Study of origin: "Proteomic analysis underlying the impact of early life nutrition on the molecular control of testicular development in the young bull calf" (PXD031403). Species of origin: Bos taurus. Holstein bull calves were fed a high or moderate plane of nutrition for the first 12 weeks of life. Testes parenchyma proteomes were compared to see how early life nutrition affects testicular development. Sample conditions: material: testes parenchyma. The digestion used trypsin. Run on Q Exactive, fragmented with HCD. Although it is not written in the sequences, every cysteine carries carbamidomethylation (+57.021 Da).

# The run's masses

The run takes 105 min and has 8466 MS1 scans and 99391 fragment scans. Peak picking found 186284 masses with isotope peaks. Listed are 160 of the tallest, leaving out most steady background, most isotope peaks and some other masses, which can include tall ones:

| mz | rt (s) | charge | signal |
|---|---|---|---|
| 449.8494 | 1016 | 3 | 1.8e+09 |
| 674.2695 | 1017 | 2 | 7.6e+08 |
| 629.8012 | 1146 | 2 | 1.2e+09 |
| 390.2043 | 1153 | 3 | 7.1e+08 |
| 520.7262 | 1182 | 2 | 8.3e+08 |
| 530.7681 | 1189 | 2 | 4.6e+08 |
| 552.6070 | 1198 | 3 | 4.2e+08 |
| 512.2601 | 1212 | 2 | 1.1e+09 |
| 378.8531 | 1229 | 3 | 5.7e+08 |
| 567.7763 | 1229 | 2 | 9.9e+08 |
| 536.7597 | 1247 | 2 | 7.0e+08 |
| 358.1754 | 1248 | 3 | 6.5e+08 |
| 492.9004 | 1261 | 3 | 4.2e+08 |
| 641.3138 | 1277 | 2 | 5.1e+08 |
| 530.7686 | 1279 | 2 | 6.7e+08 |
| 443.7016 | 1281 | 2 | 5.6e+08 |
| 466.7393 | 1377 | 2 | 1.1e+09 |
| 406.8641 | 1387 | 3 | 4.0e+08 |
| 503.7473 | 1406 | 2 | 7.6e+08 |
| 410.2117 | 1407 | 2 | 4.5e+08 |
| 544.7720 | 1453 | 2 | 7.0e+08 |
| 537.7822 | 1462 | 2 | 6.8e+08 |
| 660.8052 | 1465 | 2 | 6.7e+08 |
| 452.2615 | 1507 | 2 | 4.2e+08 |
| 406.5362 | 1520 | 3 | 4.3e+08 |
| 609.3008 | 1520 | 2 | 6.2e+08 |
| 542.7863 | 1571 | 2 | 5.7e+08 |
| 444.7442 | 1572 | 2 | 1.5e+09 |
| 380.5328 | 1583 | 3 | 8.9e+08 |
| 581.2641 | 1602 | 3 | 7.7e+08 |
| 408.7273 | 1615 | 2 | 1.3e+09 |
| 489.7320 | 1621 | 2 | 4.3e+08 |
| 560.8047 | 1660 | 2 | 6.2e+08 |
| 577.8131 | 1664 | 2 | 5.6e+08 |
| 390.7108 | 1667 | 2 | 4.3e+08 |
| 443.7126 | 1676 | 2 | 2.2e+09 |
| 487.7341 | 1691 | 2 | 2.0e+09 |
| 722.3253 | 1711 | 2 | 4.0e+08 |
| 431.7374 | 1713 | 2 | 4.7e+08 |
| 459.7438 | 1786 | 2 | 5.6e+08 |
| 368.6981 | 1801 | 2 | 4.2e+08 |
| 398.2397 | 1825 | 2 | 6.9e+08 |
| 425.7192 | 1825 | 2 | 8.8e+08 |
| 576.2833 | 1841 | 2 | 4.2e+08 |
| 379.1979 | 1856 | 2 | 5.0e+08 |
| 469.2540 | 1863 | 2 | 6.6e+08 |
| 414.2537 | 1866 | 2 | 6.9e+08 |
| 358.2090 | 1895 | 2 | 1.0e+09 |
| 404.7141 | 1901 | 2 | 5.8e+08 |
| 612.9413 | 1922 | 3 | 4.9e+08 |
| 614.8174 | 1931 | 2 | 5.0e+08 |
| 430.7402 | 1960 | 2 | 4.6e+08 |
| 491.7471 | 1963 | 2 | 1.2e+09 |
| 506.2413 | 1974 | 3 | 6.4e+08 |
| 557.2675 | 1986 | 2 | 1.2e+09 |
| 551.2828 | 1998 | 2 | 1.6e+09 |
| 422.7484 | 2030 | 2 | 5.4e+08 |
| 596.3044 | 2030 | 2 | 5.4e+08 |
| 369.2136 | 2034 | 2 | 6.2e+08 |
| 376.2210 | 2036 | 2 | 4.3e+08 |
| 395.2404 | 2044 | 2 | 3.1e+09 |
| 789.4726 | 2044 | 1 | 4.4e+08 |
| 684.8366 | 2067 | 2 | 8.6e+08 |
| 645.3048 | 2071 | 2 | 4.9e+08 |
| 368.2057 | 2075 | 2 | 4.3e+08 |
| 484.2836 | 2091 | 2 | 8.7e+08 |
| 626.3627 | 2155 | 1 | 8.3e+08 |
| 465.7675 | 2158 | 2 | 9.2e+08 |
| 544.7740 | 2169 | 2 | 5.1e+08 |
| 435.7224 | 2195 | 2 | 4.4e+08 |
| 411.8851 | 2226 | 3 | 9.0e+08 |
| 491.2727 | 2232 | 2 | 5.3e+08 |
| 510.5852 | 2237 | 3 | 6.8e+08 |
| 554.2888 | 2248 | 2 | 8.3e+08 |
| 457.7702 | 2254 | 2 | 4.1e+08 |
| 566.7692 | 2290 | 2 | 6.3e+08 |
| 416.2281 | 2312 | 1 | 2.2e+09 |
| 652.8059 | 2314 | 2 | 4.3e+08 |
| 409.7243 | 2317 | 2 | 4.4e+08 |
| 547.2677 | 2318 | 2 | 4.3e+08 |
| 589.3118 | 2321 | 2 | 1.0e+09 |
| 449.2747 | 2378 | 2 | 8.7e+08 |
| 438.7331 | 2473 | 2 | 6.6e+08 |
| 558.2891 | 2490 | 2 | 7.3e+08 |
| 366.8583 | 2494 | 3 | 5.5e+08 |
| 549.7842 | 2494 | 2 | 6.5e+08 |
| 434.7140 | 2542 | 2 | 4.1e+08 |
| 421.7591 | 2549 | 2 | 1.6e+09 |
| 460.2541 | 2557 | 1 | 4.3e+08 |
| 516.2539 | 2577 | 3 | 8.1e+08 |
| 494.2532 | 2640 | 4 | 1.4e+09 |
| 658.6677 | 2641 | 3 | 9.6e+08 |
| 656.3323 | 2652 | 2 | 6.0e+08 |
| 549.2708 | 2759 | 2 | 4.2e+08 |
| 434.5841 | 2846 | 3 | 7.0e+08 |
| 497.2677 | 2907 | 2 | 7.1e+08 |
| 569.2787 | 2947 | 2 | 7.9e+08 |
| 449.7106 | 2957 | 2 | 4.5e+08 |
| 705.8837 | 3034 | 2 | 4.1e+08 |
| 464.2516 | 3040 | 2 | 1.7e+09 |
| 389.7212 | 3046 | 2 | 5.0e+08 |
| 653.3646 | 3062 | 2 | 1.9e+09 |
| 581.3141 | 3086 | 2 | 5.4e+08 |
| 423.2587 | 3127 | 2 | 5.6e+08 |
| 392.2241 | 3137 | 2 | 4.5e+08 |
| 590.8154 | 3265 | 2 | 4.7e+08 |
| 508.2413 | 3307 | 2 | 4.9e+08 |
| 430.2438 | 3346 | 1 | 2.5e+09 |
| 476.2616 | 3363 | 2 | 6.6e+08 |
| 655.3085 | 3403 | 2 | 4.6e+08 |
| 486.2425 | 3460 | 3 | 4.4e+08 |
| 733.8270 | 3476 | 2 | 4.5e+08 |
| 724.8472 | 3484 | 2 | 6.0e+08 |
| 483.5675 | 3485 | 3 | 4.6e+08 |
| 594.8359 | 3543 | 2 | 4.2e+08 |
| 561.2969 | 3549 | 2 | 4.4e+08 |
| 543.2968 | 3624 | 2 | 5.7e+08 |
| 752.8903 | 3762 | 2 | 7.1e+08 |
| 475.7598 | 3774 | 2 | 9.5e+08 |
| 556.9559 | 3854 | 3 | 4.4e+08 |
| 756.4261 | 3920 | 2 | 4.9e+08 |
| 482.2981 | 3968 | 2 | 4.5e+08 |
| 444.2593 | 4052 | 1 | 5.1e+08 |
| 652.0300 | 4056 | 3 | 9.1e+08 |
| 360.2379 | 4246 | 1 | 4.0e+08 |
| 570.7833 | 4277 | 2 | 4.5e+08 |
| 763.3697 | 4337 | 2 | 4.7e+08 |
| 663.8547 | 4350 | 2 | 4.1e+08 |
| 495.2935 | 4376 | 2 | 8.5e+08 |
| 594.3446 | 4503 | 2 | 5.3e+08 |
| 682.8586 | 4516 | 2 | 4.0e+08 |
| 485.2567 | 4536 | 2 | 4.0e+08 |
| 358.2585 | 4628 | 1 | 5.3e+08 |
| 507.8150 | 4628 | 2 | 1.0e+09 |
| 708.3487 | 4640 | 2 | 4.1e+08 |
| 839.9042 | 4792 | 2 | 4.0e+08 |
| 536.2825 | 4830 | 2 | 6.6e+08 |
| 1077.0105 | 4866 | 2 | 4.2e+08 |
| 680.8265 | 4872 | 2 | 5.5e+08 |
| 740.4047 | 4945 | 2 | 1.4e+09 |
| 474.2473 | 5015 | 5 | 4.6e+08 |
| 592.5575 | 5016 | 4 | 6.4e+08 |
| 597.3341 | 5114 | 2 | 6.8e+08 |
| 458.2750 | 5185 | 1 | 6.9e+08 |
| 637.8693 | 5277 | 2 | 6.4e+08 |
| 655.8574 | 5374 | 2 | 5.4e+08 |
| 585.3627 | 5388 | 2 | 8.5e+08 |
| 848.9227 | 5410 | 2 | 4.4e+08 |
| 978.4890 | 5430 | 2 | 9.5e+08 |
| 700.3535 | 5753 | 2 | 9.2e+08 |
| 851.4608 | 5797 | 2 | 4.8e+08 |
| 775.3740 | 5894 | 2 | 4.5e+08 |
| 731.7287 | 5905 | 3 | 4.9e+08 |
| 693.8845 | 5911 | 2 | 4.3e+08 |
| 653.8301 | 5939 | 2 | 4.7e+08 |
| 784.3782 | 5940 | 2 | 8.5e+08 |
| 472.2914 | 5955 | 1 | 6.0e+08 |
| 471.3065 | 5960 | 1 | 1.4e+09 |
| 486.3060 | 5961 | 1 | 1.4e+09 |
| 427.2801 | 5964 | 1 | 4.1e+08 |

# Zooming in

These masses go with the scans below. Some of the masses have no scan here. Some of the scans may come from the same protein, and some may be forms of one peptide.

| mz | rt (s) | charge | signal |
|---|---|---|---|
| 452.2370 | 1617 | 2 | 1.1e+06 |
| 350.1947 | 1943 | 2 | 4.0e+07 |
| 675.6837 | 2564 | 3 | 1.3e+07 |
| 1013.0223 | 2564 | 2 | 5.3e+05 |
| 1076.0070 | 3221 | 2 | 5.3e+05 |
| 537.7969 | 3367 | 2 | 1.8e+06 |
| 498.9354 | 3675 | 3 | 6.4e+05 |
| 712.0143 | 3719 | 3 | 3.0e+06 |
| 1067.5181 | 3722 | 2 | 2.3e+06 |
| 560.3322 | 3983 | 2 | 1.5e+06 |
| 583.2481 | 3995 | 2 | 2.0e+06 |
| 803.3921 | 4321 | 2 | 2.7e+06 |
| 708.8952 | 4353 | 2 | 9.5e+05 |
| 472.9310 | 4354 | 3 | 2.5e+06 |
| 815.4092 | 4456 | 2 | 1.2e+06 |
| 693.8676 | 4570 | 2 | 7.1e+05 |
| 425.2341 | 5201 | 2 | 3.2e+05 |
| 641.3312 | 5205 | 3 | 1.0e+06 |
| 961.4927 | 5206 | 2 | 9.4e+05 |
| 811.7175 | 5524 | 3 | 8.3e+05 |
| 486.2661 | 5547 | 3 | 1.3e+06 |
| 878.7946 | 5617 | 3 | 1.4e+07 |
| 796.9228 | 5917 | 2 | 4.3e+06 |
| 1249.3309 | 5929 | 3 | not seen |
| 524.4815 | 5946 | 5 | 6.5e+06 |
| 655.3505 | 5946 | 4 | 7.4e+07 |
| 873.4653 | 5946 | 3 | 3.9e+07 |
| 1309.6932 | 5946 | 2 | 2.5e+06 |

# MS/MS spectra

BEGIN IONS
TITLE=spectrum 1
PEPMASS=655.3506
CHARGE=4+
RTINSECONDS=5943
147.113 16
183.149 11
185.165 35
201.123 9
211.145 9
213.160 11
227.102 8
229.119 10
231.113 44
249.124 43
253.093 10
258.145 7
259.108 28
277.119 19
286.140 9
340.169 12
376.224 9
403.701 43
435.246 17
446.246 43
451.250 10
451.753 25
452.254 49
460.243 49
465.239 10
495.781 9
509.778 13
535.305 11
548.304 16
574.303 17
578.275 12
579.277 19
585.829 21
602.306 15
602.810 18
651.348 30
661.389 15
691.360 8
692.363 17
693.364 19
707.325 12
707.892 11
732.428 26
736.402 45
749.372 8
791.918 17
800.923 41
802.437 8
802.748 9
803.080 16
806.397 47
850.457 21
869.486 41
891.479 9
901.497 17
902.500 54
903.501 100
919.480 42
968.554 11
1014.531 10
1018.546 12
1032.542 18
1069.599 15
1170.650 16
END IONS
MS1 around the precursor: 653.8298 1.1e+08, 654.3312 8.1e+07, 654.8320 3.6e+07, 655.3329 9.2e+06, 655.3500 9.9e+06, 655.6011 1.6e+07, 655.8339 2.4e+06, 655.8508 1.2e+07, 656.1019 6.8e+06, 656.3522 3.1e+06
Matched peaks:
y1	147.11
y3	376.22
y5	548.30
y6	661.39
y7	732.43
y8	869.49
y8++	435.25
y9	968.55
y10	1069.60
y10++	535.31
y11	1170.65
y11++	585.83
y12++	651.35
y13++	707.89
y14++	736.40
y15++	800.92
y16++	850.46
y22+++	802.75
b2	213.16
b5	602.31
b6	749.37
b7	806.40
b7++	403.70
b8	919.48
b8++	460.24
b9	1018.55
b9++	509.78
b10++	574.30
b11++	602.81
y2-NH3	258.15
y15-H2O++	791.92
a2	185.17
a8	891.48
int TV	201.12
int VE	229.12
int HD	253.09
int VEG	286.14
y22+++ M+1	803.08
Candidate: VIHDHFGIVEGLMTTVHAITATQK - very strong

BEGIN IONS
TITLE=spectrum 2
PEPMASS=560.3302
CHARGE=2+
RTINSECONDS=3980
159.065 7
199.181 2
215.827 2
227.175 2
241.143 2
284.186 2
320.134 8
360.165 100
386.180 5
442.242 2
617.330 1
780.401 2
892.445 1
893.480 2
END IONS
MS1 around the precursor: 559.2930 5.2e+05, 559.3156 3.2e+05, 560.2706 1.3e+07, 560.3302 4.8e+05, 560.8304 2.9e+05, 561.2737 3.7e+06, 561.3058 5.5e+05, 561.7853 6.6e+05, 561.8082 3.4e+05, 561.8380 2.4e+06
Matched peaks:
y5	617.33
y6	780.40
y7	893.48
b2	227.18
a2	199.18
Candidate: LLIYQISNR - strong

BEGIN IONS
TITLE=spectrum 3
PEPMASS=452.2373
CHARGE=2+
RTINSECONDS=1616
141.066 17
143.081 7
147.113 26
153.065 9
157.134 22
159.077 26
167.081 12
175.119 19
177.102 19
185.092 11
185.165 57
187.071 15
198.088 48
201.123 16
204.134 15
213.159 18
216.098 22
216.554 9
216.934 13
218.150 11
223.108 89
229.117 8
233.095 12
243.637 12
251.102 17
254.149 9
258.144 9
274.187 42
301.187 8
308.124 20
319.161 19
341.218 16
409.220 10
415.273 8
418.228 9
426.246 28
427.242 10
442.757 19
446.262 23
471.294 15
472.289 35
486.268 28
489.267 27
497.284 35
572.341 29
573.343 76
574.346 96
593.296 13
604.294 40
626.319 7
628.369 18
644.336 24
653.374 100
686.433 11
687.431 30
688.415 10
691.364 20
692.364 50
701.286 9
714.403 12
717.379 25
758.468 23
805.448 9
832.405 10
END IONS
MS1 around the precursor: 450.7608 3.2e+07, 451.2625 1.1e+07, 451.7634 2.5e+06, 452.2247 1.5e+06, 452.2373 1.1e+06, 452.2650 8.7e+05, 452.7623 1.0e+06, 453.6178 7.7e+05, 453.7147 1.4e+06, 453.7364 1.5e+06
Matched peaks:
y1	175.12
y4	426.25
y5	497.28
y7	653.37
b2	251.10
b3	308.12
y4-NH3	409.22
b2-H2O	233.10
a2	223.11
Candidate: SYGVAPGPR - very strong

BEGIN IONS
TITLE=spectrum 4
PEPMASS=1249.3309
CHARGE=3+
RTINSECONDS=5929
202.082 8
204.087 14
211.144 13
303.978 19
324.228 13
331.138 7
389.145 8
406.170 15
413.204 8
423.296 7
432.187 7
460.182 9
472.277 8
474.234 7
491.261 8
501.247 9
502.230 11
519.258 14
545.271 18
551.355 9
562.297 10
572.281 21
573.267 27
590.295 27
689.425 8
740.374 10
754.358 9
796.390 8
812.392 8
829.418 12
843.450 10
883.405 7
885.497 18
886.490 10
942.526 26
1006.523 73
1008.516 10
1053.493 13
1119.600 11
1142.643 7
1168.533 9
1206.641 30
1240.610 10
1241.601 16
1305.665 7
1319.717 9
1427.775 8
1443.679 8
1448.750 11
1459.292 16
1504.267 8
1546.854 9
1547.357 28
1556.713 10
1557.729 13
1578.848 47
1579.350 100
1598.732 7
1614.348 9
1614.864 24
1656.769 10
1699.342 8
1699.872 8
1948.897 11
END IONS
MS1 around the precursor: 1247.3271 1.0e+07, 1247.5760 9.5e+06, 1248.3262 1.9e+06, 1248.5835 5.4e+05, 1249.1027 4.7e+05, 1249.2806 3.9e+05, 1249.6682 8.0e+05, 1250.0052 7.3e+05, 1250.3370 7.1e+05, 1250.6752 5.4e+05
Matched peaks:
y8	796.39
y10	1006.52
y11	1119.60
y12	1206.64
y13	1319.72
y14	1448.75
y28++	1459.29
y31++	1578.85
y32++	1614.35
b2	202.08
b4	406.17
b5	519.26
b6	590.30
b9	829.42
b18++	886.49
y10-CH4SO	942.53
y12-CH4SO	1142.64
y31-CH4SO++	1546.85
b3-H2O	331.14
b4-NH3	389.15
b5-H2O	501.25
b5-NH3	502.23
b6-H2O	572.28
b6-NH3	573.27
b8-H2O	740.37
b9-NH3	812.39
b26-NH3++	1305.67
a5	491.26
a6	562.30
int PL	211.14
int LPL	324.23
y31-CH4SO++ M+1	1547.36
y31++ M+1	1579.35
y32++ M+1	1614.86
Candidate: NSFGLAPAAPLQVHAPLSPTQTVEISLPLSTAGSVM(+15.99)K - strong

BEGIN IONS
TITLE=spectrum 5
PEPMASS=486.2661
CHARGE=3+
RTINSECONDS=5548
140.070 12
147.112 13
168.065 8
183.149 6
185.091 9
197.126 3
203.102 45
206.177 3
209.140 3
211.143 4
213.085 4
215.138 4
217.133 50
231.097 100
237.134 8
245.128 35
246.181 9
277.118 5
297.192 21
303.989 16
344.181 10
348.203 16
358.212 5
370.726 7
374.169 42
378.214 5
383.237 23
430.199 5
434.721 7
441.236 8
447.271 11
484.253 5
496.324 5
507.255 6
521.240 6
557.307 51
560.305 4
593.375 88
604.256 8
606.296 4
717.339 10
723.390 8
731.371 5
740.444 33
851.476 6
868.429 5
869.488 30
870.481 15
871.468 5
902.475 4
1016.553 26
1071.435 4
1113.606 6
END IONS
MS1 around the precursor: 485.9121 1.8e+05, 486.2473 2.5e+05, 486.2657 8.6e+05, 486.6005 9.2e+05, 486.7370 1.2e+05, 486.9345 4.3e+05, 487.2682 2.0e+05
Matched peaks:
y1	147.11
y2	246.18
y3	383.24
y4	496.32
y5	593.38
y5++	297.19
y6	740.44
y6++	370.73
y7	869.49
y8	1016.55
y9	1113.61
y9++	557.31
b2	231.10
b3	344.18
b4	441.24
b6	717.34
y7-H2O	851.48
b2-H2O	213.09
a2	203.10
int IP-CO	183.15
int HV-CO	209.14
int IP	211.14
int PF-CO	217.13
int HV	237.13
int PF	245.13
int FE	277.12
int PLH	348.20
int IPF	358.21
int PFE	374.17
int PLHV	447.27
int PFEF	521.24
int PFEFPL	731.37
Candidate: TEIPFEFPLHVK - very strong

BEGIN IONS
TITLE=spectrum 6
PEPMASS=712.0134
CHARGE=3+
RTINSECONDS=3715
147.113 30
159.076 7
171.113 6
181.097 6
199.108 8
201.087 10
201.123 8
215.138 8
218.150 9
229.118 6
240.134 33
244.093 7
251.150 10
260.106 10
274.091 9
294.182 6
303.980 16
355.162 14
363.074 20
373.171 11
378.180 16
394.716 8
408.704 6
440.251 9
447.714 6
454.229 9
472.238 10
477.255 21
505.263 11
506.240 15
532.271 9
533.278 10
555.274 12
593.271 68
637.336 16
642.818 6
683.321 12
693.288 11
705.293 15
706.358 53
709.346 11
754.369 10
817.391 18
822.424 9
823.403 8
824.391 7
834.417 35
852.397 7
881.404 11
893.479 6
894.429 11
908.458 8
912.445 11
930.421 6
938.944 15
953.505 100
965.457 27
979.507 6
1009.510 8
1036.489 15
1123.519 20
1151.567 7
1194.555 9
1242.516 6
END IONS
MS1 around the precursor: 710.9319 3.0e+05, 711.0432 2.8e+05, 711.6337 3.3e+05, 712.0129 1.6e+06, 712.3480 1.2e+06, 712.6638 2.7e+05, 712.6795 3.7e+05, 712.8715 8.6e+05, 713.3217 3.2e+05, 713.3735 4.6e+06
Matched peaks:
y1	147.11
y2	218.15
y3	378.18
y4	506.24
y5	593.27
y6	706.36
y7	834.42
y8	965.46
y9	1036.49
y10	1123.52
y11	1194.56
y17++	938.94
b2	159.08
y2-NH3	201.12
y7-NH3	817.39
y7-H2O++	408.70
y16-H2O++	881.40
y17-NH3++	930.42
b3-H2O	240.13
b12-H2O	1151.57
int PT-CO	171.11
int PT-H2O	181.10
int PT	199.11
int TI	215.14
int QD	244.09
int MQ	260.11
int PTIQ	440.25
int PTIQD	555.27
Candidate: ASVPTIQDQASAMQLSQCAK - very strong
Likely co-fragmented peptide: QAHLCVLASNCDEPMYVK (3+), giving y5 637.34, b6 709.35, b7 822.42, y10 1242.52

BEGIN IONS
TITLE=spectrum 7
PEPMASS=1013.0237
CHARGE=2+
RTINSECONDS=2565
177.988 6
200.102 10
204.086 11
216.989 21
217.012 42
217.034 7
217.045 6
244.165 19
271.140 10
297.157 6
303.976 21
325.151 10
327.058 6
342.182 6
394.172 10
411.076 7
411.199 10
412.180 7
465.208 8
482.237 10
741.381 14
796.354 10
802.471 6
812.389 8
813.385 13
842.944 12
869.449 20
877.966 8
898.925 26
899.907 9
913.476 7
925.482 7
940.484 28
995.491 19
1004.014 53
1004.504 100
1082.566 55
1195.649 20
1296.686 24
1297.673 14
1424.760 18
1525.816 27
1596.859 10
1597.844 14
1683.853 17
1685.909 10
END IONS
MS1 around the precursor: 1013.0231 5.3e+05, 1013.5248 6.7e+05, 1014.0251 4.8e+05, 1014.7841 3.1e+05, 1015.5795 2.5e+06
Matched peaks:
y2	244.17
y7	741.38
y8	869.45
y9	940.48
y11	1082.57
y12	1195.65
y13	1296.69
y14	1424.76
y15	1525.82
y16	1596.86
y17	1683.85
y18++	877.97
y19++	913.48
b2	200.10
b3	271.14
b4	342.18
b4-NH3	325.15
b5-H2O	411.20
b5-NH3	412.18
b6-H2O	482.24
b9-H2O	812.39
b9-NH3	813.39
b10-H2O	925.48
precursor-H2O++	1004.01
precursor-NH3++	1004.50
Candidate: QAAASATQTIAAAQHATSTPK - very strong

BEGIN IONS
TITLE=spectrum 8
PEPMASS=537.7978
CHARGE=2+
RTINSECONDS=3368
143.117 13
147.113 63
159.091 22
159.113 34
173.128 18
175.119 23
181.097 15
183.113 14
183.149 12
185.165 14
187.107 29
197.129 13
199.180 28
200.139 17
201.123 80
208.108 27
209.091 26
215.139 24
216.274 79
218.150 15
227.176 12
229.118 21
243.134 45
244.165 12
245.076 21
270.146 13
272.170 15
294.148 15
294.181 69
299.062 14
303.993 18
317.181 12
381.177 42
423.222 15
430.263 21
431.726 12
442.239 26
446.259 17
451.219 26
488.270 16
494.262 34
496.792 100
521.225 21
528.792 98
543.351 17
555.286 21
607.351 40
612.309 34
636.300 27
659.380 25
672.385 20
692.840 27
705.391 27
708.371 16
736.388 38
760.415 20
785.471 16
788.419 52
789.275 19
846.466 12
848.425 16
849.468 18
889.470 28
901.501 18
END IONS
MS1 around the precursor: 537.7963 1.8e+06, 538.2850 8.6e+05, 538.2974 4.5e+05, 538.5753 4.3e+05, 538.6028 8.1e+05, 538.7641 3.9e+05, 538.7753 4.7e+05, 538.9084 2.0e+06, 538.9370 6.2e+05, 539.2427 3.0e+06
Matched peaks:
y1	147.11
y2	294.15
y3	381.18
y4	494.26
y5	607.35
y6	736.39
y7	849.47
y3-CH4SO	317.18
y4-CH4SO	430.26
y5-CH4SO	543.35
y7-CH4SO	785.47
b2-H2O	208.11
b2-NH3	209.09
b4-NH3	451.22
precursor-H2O++	528.79
Candidate: QPIELLSM(+15.99)K - very strong

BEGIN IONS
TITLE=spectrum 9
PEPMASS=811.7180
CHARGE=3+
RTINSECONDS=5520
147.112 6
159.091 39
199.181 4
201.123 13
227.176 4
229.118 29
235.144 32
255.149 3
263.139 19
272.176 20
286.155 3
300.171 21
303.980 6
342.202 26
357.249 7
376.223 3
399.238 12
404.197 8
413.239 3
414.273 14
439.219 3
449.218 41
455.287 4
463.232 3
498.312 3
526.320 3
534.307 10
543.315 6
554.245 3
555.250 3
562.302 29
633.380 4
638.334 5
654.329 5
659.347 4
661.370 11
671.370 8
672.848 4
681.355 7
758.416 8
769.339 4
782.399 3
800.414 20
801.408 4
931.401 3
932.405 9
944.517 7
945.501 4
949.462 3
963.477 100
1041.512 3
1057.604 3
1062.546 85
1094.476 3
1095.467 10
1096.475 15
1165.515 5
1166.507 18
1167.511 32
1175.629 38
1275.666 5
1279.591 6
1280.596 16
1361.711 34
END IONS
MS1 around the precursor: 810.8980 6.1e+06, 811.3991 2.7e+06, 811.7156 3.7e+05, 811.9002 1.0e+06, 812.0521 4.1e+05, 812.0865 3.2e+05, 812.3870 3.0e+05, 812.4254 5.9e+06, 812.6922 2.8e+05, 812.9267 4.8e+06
Matched peaks:
y5	659.35
y6	758.42
y8	944.52
y9	1057.60
y2-H2O	286.16
y3-H2O	399.24
Candidate: AQEACGPLEM(+15.99)DSALSVVQNLER - weak
Likely co-fragmented peptide: YVWLVYEQEGPLK (2+), giving y1 147.11, b2 263.14, y3 357.25, y4 414.27, b3 449.22, y5 543.32, b4 562.30, b5 661.37, y6 671.37, y7 800.41, y8 963.48, y9 1062.55, y10 1175.63, y11 1361.71

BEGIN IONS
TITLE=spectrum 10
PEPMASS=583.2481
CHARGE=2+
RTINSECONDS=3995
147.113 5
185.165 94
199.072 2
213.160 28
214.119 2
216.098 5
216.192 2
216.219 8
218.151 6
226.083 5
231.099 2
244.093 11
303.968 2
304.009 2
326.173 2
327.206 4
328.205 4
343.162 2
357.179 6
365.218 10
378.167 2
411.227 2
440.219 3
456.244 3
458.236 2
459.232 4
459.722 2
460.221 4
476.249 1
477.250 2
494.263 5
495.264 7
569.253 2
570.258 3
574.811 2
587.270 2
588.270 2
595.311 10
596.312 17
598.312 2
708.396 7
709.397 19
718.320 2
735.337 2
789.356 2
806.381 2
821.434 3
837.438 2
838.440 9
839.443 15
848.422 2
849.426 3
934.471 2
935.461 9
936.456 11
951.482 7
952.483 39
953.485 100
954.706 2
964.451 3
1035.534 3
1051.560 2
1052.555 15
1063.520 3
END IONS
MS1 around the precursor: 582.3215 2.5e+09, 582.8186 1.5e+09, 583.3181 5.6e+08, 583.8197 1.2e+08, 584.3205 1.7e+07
Matched peaks: none
Candidate: no peptide assigned

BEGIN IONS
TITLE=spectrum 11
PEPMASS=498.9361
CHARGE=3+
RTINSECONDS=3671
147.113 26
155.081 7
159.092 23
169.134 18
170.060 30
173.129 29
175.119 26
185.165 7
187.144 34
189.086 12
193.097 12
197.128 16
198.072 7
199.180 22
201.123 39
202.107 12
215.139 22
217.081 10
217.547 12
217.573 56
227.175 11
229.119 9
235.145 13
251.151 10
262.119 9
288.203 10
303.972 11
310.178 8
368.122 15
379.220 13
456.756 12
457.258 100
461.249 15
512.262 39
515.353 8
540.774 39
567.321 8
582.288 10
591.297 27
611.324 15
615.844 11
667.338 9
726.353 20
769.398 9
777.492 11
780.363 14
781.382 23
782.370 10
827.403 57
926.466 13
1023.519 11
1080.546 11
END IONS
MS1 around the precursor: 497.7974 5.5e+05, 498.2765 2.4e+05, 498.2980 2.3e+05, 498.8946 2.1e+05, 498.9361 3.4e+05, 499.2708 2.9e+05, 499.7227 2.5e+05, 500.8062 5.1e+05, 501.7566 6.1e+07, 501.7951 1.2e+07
Matched peaks:
y1	175.12
y5	611.32
y6	726.35
y7	827.40
y8	926.47
y9	1023.52
y9++	512.26
y10	1080.55
y10++	540.77
y11++	591.30
b2	201.12
y11-H2O++	582.29
a2	173.13
Candidate: LSLTGPVTDDALHR - very strong

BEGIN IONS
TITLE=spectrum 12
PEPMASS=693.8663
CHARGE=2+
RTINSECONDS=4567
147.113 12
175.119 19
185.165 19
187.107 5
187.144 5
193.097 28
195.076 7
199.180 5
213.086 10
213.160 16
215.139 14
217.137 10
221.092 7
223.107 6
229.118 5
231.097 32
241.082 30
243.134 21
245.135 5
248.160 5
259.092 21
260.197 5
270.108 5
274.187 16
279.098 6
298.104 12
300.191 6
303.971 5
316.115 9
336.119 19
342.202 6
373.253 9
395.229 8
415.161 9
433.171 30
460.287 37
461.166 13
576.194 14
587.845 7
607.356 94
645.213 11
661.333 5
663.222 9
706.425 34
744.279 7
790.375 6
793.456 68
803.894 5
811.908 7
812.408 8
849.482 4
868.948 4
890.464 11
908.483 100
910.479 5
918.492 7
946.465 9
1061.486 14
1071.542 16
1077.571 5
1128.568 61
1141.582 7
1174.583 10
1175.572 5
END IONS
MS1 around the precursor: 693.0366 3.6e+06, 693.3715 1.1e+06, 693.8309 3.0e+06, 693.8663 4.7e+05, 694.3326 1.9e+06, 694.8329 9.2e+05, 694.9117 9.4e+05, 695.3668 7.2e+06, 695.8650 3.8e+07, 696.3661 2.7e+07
Matched peaks:
y1	147.11
y5	661.33
y6	790.38
y8	946.47
y9	1061.49
y10	1174.58
b2	213.16
a2	185.17
Candidate: VLIDGVEWNDVK - strong

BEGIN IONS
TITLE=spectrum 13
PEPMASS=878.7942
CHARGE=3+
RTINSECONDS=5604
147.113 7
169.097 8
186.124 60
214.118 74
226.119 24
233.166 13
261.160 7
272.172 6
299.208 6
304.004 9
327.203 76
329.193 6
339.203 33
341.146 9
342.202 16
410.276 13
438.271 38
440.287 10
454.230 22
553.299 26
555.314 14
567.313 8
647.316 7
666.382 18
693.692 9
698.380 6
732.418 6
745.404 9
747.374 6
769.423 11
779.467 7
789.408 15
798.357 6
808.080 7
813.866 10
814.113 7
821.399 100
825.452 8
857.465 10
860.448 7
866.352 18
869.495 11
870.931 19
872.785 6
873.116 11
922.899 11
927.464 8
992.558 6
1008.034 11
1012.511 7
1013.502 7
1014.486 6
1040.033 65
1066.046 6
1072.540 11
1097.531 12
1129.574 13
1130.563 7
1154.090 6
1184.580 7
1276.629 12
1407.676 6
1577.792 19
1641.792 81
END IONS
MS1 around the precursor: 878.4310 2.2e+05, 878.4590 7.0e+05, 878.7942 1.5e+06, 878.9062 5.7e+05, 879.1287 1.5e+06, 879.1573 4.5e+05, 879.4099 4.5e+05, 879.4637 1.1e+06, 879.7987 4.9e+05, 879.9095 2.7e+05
Matched peaks:
y1	147.11
y6	698.38
y7	769.42
y17	1641.79
y17++	821.40
y18++	870.93
y19++	927.46
y21++	1040.03
y22++	1097.53
y23++	1154.09
b2	214.12
b3	327.20
b4	440.29
b5	555.31
b22++	1072.54
y17-CH4SO	1577.79
y21-CH4SO++	1008.03
a2	186.12
a3	299.21
precursor-NH3+++	872.79
int PQ	226.12
int PQL	339.20
int DPQ	341.15
int LLD	342.20
int PQLV	438.27
int LDPQ	454.23
precursor-NH3+++ M+1	873.12
Candidate: NVLLDPQLVPGGGASEM(+15.99)AVAHALTEK with an M+1 precursor - strong

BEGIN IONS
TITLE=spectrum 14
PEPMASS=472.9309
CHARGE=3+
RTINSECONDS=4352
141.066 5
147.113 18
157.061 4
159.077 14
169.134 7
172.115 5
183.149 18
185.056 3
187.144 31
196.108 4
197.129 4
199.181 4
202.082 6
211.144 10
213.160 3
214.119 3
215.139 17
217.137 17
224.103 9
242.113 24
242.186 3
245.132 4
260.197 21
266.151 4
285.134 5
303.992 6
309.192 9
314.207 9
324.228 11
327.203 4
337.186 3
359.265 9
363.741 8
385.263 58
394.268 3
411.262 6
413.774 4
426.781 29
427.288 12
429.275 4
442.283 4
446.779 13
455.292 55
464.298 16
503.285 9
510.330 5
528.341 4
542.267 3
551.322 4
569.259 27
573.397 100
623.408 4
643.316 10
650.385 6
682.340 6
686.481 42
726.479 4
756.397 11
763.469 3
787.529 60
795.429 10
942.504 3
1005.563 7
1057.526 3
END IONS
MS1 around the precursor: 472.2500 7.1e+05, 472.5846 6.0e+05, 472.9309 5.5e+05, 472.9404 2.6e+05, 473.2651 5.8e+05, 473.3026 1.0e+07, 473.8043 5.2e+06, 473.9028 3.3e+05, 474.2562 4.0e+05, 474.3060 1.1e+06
Matched peaks:
y4	569.26
y4++	285.13
y5	682.34
y6	795.43
y8	1005.56
y8++	503.29
b2	202.08
b2-NH3	185.06
Candidate: SNPIPILIPCHR - strong
Likely co-fragmented peptide: GTTITLVLK (2+), giving y1 147.11, b2 159.08, y2 260.20, y3 359.27, y5 573.40, y6 686.48, y7 787.53

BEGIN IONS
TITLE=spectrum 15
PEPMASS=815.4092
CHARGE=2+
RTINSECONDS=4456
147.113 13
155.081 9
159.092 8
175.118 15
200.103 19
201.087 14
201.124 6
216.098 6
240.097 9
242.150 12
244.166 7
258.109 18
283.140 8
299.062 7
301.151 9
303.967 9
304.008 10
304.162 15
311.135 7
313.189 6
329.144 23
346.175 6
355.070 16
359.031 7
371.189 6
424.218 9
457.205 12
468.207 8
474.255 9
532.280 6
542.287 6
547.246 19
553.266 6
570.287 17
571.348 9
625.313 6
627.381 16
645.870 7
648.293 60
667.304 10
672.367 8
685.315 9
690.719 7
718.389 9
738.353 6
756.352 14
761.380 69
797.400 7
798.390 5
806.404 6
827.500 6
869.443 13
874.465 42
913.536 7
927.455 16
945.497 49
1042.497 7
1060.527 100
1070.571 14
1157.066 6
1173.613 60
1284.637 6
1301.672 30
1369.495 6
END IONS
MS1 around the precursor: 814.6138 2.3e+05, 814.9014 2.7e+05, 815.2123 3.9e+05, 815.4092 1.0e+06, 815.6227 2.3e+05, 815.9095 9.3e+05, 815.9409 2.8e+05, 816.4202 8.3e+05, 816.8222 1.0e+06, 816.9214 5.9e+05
Matched peaks:
y1	175.12
y2	304.16
y4	547.25
y5	648.29
y6	761.38
y7	874.47
y8	945.50
y9	1060.53
y10	1173.61
y11	1301.67
b3	200.10
b4	329.14
b5	457.21
b6	570.29
b7	685.32
b8	756.35
b9	869.44
y11-NH3	1284.64
b4-H2O	311.14
b6-NH3	553.27
b7-H2O	667.30
a4	301.15
precursor-H2O++	806.40
int AE	201.09
int TN	216.10
int EQ-H2O	240.10
int QL	242.15
int EQ	258.11
int EQL	371.19
Candidate: AGAEQLDALLTNEER - very strong

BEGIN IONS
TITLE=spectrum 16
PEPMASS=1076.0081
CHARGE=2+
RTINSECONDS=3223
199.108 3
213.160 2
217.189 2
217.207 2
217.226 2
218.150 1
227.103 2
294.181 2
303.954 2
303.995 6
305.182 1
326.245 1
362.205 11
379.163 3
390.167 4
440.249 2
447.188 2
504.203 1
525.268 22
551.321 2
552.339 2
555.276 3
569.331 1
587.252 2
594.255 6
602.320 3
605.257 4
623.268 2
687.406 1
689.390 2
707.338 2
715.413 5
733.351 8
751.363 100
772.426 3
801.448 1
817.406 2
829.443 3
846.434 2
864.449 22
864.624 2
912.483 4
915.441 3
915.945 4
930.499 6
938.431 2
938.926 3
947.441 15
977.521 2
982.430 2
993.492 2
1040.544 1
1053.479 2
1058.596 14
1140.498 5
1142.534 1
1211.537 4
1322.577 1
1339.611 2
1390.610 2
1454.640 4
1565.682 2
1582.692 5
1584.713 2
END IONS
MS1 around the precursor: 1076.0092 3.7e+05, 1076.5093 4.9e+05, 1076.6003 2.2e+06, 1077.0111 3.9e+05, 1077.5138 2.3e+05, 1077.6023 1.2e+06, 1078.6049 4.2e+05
Relative to scan 6, this peptide measures about 16.98 Da heavier. The peaks in common include that scan's y2. Shifted by that mass, divided by the ion's charge: scan 6's y8 to 982.43, y9 to 1053.48, y10 to 1140.50, y11 to 1211.54, y17++ to 947.44.
Matched peaks:
y2	218.15
y5	594.26
y6	707.34
y8	982.43
y9	1053.48
y10	1140.50
y11	1211.54
y12	1339.61
y13	1454.64
y14	1582.69
y17++	947.44
b6	569.33
y12-NH3	1322.58
y14-NH3	1565.68
y17-CH4SO++	915.44
y17-H2O++	938.43
y17-NH3++	938.93
b6-H2O	551.32
b10-H2O	993.49
y17-CH4SO++ M+1	915.95
Candidate: ASVPTIQDQASAM(+15.99)QLSQ(+0.98)CAK - strong

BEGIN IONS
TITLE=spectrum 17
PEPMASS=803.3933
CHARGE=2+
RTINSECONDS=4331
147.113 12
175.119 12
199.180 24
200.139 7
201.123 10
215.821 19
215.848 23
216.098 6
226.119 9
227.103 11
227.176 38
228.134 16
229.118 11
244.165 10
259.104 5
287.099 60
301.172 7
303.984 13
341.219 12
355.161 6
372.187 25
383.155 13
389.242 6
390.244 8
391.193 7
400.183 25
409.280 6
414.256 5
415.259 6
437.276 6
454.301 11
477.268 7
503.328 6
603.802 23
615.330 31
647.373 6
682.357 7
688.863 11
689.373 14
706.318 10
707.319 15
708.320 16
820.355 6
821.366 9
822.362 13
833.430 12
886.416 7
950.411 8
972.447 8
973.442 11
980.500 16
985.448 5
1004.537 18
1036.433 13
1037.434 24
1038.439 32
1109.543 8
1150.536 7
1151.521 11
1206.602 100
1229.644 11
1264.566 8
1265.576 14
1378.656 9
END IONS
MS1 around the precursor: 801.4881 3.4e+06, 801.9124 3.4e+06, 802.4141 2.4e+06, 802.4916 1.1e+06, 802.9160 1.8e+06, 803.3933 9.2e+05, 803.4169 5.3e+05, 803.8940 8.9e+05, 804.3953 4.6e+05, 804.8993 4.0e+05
Matched peaks:
y1	147.11
y5	477.27
y7	647.37
y9	833.43
y10	980.50
y11	1109.54
y12	1206.60
y12++	603.80
b3	287.10
b4	400.18
b4-NH3	383.16
a3	259.10
a4	372.19
Candidate: N(+0.98)GNLPEFGEAVATASK - moderate; alternatively NGN(+0.98)LPEFGEAVATASK - very weak
The doubt is over which residue is modified.

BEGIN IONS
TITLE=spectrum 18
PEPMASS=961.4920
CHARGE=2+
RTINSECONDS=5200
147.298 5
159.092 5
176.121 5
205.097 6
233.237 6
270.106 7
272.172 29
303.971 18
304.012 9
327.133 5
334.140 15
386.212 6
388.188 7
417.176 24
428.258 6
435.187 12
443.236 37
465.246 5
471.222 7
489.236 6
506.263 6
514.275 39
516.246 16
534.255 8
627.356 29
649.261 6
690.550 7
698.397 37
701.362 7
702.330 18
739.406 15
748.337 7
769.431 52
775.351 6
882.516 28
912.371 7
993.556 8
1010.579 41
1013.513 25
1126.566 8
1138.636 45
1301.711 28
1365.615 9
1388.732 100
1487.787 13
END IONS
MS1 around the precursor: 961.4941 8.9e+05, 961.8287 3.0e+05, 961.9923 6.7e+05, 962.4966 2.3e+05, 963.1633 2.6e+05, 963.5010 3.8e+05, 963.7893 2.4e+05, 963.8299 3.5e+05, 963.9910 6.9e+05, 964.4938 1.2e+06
Matched peaks:
y2	272.17
y3	386.21
y4	443.24
y5	514.28
y6	627.36
y7	698.40
y8	769.43
y9	882.52
y10	1010.58
y11	1138.64
y12	1301.71
y13	1388.73
y14	1487.79
b2	205.10
b3	334.14
b4	435.19
b5	534.26
y10-NH3	993.56
b4-H2O	417.18
b5-H2O	516.25
a5	506.26
Candidate: FGETVSYQQLAALAGNPR - very strong

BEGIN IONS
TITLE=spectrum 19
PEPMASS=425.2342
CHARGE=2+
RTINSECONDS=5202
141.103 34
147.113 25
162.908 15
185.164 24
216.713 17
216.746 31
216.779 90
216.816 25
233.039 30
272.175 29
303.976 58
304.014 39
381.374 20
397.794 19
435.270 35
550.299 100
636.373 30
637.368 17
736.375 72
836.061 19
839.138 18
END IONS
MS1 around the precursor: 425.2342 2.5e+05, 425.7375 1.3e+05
Matched peaks: none
Candidate: no reliable match

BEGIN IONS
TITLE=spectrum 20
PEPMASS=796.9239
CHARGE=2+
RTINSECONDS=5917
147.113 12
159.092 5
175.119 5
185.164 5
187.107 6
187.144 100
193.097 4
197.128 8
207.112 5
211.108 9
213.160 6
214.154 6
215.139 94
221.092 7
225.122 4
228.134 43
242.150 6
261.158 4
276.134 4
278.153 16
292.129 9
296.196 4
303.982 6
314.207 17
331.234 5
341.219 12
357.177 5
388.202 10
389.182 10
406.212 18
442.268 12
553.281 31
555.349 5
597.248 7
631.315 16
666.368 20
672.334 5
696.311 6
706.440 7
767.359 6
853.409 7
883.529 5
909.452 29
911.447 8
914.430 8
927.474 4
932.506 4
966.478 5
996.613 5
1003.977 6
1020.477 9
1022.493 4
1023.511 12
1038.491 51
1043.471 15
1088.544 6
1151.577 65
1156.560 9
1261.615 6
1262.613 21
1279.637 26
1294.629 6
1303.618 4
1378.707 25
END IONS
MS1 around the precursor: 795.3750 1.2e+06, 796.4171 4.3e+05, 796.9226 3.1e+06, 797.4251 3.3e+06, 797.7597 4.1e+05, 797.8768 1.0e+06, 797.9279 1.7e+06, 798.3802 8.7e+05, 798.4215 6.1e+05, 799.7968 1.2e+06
Matched peaks:
y1	147.11
y2	278.15
y3	406.21
y4	553.28
y5	666.37
y7	909.45
y8	1038.49
y9	1151.58
y10	1279.64
y11	1378.71
b2	215.14
b3	314.21
b4	442.27
b5	555.35
b8	927.47
y3-H2O	388.20
y3-NH3	389.18
y8-H2O	1020.48
y10-H2O	1261.62
y10-NH3	1262.61
y10-H2O++	631.32
b2-H2O	197.13
b3-H2O	296.20
a2	187.14
int IV-CO	185.16
int IV	213.16
int QL-CO	214.15
int VQ	228.13
int QL	242.15
int LF	261.16
int FQ	276.13
int IVQ	341.22
int LEN	357.18
Candidate: TIVQLENELFQMK - very strong
Likely co-fragmented peptide: GYAFIEFASFEDAK (2+), giving b2 221.09, b3 292.13, y7 767.36, y8 914.43, y9 1043.47, y10 1156.56, y11 1303.62

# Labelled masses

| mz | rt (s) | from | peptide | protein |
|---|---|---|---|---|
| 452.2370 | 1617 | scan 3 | SYGVAPGPR | TNKS1BP1 |
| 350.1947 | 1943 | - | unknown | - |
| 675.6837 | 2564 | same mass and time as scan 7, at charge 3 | QAAASATQTIAAAQHATSTPK | TLN1 |
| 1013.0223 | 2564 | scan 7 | QAAASATQTIAAAQHATSTPK | TLN1 |
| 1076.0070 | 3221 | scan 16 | ASVPTIQDQASAM(+15.99)QLSQ(+0.98)CAK | TLN1 |
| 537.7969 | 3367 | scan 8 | QPIELLSM(+15.99)K | BCAS2 |
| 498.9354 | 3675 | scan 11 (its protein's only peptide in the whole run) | LSLTGPVTDDALHR | RASIP1 (rests on one peptide) |
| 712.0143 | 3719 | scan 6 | ASVPTIQDQASAMQLSQCAK | TLN1 |
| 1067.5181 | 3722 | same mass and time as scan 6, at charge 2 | ASVPTIQDQASAMQLSQCAK | TLN1 |
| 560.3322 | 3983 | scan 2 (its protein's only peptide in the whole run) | LLIYQISNR | a variant or close relative of Ig-like domain-containing protein (F1MH40) (rests on one peptide) |
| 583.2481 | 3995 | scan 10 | unknown | - |
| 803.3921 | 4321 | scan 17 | N(+0.98)GNLPEFGEAVATASK (site uncertain) | TLN1 |
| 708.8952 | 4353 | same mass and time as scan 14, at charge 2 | SNPIPILIPCHR | MGMT |
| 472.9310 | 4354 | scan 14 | SNPIPILIPCHR | MGMT |
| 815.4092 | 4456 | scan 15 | AGAEQLDALLTNEER | TRADD |
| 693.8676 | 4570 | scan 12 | VLIDGVEWNDVK | PACS2 |
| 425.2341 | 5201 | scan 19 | unknown | - |
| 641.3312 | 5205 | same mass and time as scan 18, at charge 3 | FGETVSYQQLAALAGNPR | MGMT |
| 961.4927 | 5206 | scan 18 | FGETVSYQQLAALAGNPR | MGMT |
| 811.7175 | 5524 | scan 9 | AQEACGPLEM(+15.99)DSALSVVQNLER (uncertain) | TLN1, if the peptide is right |
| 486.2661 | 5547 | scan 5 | TEIPFEFPLHVK | VPS26C |
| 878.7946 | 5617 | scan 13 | NVLLDPQLVPGGGASEM(+15.99)AVAHALTEK with an M+1 precursor | CCT3 |
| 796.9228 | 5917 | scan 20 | TIVQLENELFQMK | BCAS2 |
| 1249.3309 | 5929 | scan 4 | NSFGLAPAAPLQVHAPLSPTQTVEISLPLSTAGSVM(+15.99)K | AP1B1 |
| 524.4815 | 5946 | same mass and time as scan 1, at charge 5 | VIHDHFGIVEGLMTTVHAITATQK | GAPDH |
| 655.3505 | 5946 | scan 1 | VIHDHFGIVEGLMTTVHAITATQK | GAPDH |
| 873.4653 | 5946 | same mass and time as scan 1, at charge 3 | VIHDHFGIVEGLMTTVHAITATQK | GAPDH |
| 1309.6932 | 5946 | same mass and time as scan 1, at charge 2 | VIHDHFGIVEGLMTTVHAITATQK | GAPDH |

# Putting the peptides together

- Scans 6, 7, 16 and 17: 3 peptides of Talin 1 (TLN1, A0AAA9RW41). These scans cover residues 940-960, 1023-1042 and 1433-1448 of its 2558 residues. Scan 9 may belong here too.
- Scans 8 and 20: 2 peptides of Pre-mRNA-splicing factor SPF27 (BCAS2, Q5E9D4). These scans cover residues 77-85 and 198-210 of its 225 residues.
- Scans 14 and 18: 2 peptides of Methylated-DNA--protein-cysteine methyltransferase (MGMT, A0AAA9TBD1). These scans cover residues 248-265 and 276-287 of its 347 residues.